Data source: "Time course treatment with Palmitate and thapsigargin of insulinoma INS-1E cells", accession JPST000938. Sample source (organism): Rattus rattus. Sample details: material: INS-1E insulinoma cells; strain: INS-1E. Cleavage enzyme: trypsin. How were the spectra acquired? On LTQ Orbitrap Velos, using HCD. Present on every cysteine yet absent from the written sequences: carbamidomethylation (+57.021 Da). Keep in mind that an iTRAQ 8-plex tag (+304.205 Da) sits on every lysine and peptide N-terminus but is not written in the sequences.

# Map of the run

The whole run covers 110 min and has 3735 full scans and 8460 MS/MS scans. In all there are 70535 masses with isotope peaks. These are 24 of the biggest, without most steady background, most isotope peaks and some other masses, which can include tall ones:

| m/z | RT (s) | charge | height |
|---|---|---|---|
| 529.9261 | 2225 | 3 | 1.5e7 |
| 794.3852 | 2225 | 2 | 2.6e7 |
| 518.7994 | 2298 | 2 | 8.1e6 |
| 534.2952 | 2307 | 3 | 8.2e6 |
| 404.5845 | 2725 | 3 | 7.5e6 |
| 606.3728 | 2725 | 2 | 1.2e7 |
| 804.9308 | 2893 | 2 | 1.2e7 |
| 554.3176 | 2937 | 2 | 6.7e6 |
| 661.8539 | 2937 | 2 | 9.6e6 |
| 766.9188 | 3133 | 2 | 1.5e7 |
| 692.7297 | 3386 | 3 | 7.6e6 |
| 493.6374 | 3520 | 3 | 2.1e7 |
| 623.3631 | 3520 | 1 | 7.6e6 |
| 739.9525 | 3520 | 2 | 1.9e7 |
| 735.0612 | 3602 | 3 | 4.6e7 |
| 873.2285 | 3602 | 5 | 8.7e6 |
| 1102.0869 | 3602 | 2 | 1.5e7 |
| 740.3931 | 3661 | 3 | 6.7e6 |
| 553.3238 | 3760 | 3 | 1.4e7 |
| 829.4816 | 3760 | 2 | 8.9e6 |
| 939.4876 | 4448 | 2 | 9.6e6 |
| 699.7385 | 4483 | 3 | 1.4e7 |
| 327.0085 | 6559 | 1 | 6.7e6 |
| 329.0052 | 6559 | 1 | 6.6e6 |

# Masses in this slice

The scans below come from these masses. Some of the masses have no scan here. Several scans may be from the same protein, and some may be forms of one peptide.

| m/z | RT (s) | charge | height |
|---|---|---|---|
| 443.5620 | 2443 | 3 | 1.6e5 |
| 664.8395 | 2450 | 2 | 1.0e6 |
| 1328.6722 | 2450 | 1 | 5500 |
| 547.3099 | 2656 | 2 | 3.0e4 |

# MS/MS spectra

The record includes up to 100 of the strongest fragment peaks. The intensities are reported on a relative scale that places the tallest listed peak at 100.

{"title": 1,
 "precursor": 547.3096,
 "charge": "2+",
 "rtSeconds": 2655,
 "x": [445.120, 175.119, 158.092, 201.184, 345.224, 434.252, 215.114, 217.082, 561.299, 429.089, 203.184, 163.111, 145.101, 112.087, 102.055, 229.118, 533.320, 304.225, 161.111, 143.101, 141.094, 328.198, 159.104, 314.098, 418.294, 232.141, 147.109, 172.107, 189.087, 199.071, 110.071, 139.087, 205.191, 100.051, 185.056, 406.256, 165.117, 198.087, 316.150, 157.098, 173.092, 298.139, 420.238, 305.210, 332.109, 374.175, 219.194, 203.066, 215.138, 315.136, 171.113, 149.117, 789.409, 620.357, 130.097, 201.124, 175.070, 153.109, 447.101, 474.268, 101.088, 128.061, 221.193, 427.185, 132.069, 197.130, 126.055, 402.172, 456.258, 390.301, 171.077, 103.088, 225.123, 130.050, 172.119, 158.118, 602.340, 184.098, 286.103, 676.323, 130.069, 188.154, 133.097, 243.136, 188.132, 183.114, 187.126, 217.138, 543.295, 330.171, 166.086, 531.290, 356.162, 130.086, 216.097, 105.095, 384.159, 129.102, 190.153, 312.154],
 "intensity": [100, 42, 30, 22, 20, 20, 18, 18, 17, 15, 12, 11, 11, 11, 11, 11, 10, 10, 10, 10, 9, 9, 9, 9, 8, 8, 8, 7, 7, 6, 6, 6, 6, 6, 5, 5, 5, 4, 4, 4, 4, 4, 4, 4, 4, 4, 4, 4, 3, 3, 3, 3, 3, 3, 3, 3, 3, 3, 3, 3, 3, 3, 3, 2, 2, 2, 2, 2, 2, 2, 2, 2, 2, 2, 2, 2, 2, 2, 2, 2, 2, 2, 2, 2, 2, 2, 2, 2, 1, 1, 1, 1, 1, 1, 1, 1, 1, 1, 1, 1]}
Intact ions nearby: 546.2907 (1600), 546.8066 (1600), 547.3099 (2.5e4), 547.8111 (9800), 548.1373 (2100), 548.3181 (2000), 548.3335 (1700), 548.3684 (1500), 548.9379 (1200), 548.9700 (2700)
Marked peaks:
- 102.055: E immonium
- 112.087: R-NH3 immonium
- 158.092: y1-NH3
- 175.119: y1
- 215.114: y2-NH3
- 232.141: y2
- 305.210: intact tag
- 312.154: internal SEL-H2O
- 314.098: internal DSE-H2O
- 328.198: y3-NH3
- 330.171: internal SEL
- 332.109: internal DSE
- 345.224: y3
- 390.301: a1
- 418.294: b1
- 456.258: y4-H2O
- 474.268: y4
- 533.320: b2
- 543.295: y5-H2O
- 561.299: y5
- 602.340: b3-H2O
- 620.357: b3
- 676.323: y6
Top candidate: LDSELGR
P(correct): 0.99
Protein: Gamma-tubulin complex component (Tubgcp2, A6HXD6, Rattus norvegicus)

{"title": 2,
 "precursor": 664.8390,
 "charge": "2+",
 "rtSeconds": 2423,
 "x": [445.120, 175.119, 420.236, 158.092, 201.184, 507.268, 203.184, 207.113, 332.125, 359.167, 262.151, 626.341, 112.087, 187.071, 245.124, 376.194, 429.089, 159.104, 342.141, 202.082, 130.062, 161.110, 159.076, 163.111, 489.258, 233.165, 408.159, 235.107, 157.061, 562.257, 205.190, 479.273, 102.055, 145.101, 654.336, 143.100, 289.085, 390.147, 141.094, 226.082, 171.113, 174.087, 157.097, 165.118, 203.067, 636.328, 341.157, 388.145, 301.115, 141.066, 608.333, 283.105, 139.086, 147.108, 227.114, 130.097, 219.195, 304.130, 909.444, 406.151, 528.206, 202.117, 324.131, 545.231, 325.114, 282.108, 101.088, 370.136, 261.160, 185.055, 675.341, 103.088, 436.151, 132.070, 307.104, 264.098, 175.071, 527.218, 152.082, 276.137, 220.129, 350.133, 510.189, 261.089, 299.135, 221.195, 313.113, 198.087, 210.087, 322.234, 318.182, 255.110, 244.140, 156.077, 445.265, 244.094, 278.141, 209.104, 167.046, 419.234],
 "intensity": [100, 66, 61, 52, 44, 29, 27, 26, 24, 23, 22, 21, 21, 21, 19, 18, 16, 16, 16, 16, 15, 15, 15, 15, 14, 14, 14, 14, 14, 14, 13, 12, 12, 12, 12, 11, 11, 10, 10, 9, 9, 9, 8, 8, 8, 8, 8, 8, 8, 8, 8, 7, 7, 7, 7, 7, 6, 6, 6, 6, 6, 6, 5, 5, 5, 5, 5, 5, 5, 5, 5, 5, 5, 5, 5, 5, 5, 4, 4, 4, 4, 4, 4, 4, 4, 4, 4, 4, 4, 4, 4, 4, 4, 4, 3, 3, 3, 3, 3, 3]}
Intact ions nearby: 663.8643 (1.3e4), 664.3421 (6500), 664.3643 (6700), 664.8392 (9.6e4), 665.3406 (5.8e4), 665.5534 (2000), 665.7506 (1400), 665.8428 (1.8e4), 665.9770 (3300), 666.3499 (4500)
Marked peaks:
- 102.055: E immonium
- 112.087: R-NH3 immonium
- 158.092: y1-NH3
- 175.119: y1
- 244.140: y2-H2O
- 245.124: y2-NH3
- 262.151: y2
- 283.105: internal GEN-H2O
- 301.115: internal GEN
- 318.182: internal FIG
- 359.167: y3-NH3
- 376.194: y3
- 388.145: internal GENS
- 420.236: b1
- 479.273: a2
- 489.258: b2-H2O
- 507.268: b2
- 545.231: y5-NH3
- 562.257: y5
- 626.341: a3
- 636.328: b3-H2O
- 654.336: b3
- 675.341: y6
- 909.444: y8
Top candidate: DSFIGENSR
P(correct): 0.99
Protein: Kinesin-like protein KIF2C (Kif2c, Q62909, Rattus norvegicus) (or a close relative)

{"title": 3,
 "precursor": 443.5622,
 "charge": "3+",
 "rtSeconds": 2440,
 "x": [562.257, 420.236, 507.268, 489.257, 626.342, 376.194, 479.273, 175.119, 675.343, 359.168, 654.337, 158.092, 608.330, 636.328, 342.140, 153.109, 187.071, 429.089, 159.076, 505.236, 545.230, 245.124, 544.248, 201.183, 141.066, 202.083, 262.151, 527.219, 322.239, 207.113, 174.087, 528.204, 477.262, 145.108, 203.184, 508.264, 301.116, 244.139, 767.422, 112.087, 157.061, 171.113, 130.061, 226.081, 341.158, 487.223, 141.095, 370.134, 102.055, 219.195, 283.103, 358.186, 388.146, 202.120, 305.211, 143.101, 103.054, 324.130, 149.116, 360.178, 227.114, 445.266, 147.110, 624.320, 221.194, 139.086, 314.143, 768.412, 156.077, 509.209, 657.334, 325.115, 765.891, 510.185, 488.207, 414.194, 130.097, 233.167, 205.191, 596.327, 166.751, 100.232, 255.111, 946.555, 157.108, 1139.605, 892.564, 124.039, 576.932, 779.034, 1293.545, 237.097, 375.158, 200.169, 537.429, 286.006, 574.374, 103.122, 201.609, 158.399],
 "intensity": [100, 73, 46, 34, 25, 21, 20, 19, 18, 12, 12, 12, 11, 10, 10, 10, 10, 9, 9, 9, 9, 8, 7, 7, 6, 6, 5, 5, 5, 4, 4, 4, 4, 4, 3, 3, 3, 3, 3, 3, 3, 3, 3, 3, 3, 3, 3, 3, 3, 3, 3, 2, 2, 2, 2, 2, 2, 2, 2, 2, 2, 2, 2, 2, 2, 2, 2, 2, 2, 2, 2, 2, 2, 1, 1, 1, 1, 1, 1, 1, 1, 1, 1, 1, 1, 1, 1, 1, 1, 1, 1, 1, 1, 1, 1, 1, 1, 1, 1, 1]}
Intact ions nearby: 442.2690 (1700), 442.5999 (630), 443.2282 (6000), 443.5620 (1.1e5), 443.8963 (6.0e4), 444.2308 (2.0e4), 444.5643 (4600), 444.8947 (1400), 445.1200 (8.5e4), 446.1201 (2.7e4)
The same neutral mass as scan 2, at another charge and at about the same time. The peaks in common include scan 2's b1, b2, b3, y1, y2, y3, y5 and y6.
Marked peaks:
- 102.055: E immonium
- 112.087: R-NH3 immonium
- 157.108: y1-H2O
- 158.092: y1-NH3
- 159.076: internal GE-CO
- 171.113: internal IG
- 174.087: internal NS-CO
- 175.119: y1
- 187.071: internal GE
- 202.083: internal NS
- 244.139: y2-H2O
- 245.124: y2-NH3
- 262.151: y2
- 283.103: internal GEN-H2O
- 301.116: internal GEN
- 305.211: intact tag
- 358.186: y3-H2O
- 359.168: y3-NH3
- 376.194: y3
- 388.146: internal GENS
- 414.194: internal IGEN
- 420.236: b1
- 479.273: a2
- 487.223: y4-H2O
- 488.207: y4-NH3
- 489.257: b2-H2O
- 505.236: y4
- 507.268: b2
- 508.264: b2 M+1
- 544.248: y5-H2O
- 545.230: y5-NH3
- 562.257: y5
- 626.342: a3
- 636.328: b3-H2O
- 654.337: b3
- 657.334: y6-H2O
- 675.343: y6
- 767.422: b4
Top candidate: DSFIGENSR
P(correct): 0.99
Protein: Kinesin-like protein KIF2C (Kif2c, Q62909, Rattus norvegicus) (or a close relative)

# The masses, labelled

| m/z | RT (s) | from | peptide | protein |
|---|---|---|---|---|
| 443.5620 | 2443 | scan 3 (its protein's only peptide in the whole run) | DSFIGENSR | Kif2c (or a close relative) (rests on one peptide) |
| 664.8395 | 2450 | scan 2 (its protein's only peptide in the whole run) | DSFIGENSR | Kif2c (or a close relative) (rests on one peptide) |
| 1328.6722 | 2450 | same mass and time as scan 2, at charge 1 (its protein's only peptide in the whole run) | DSFIGENSR | Kif2c (or a close relative) (rests on one peptide) |
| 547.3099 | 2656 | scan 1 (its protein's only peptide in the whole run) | LDSELGR | Tubgcp2 (rests on one peptide) |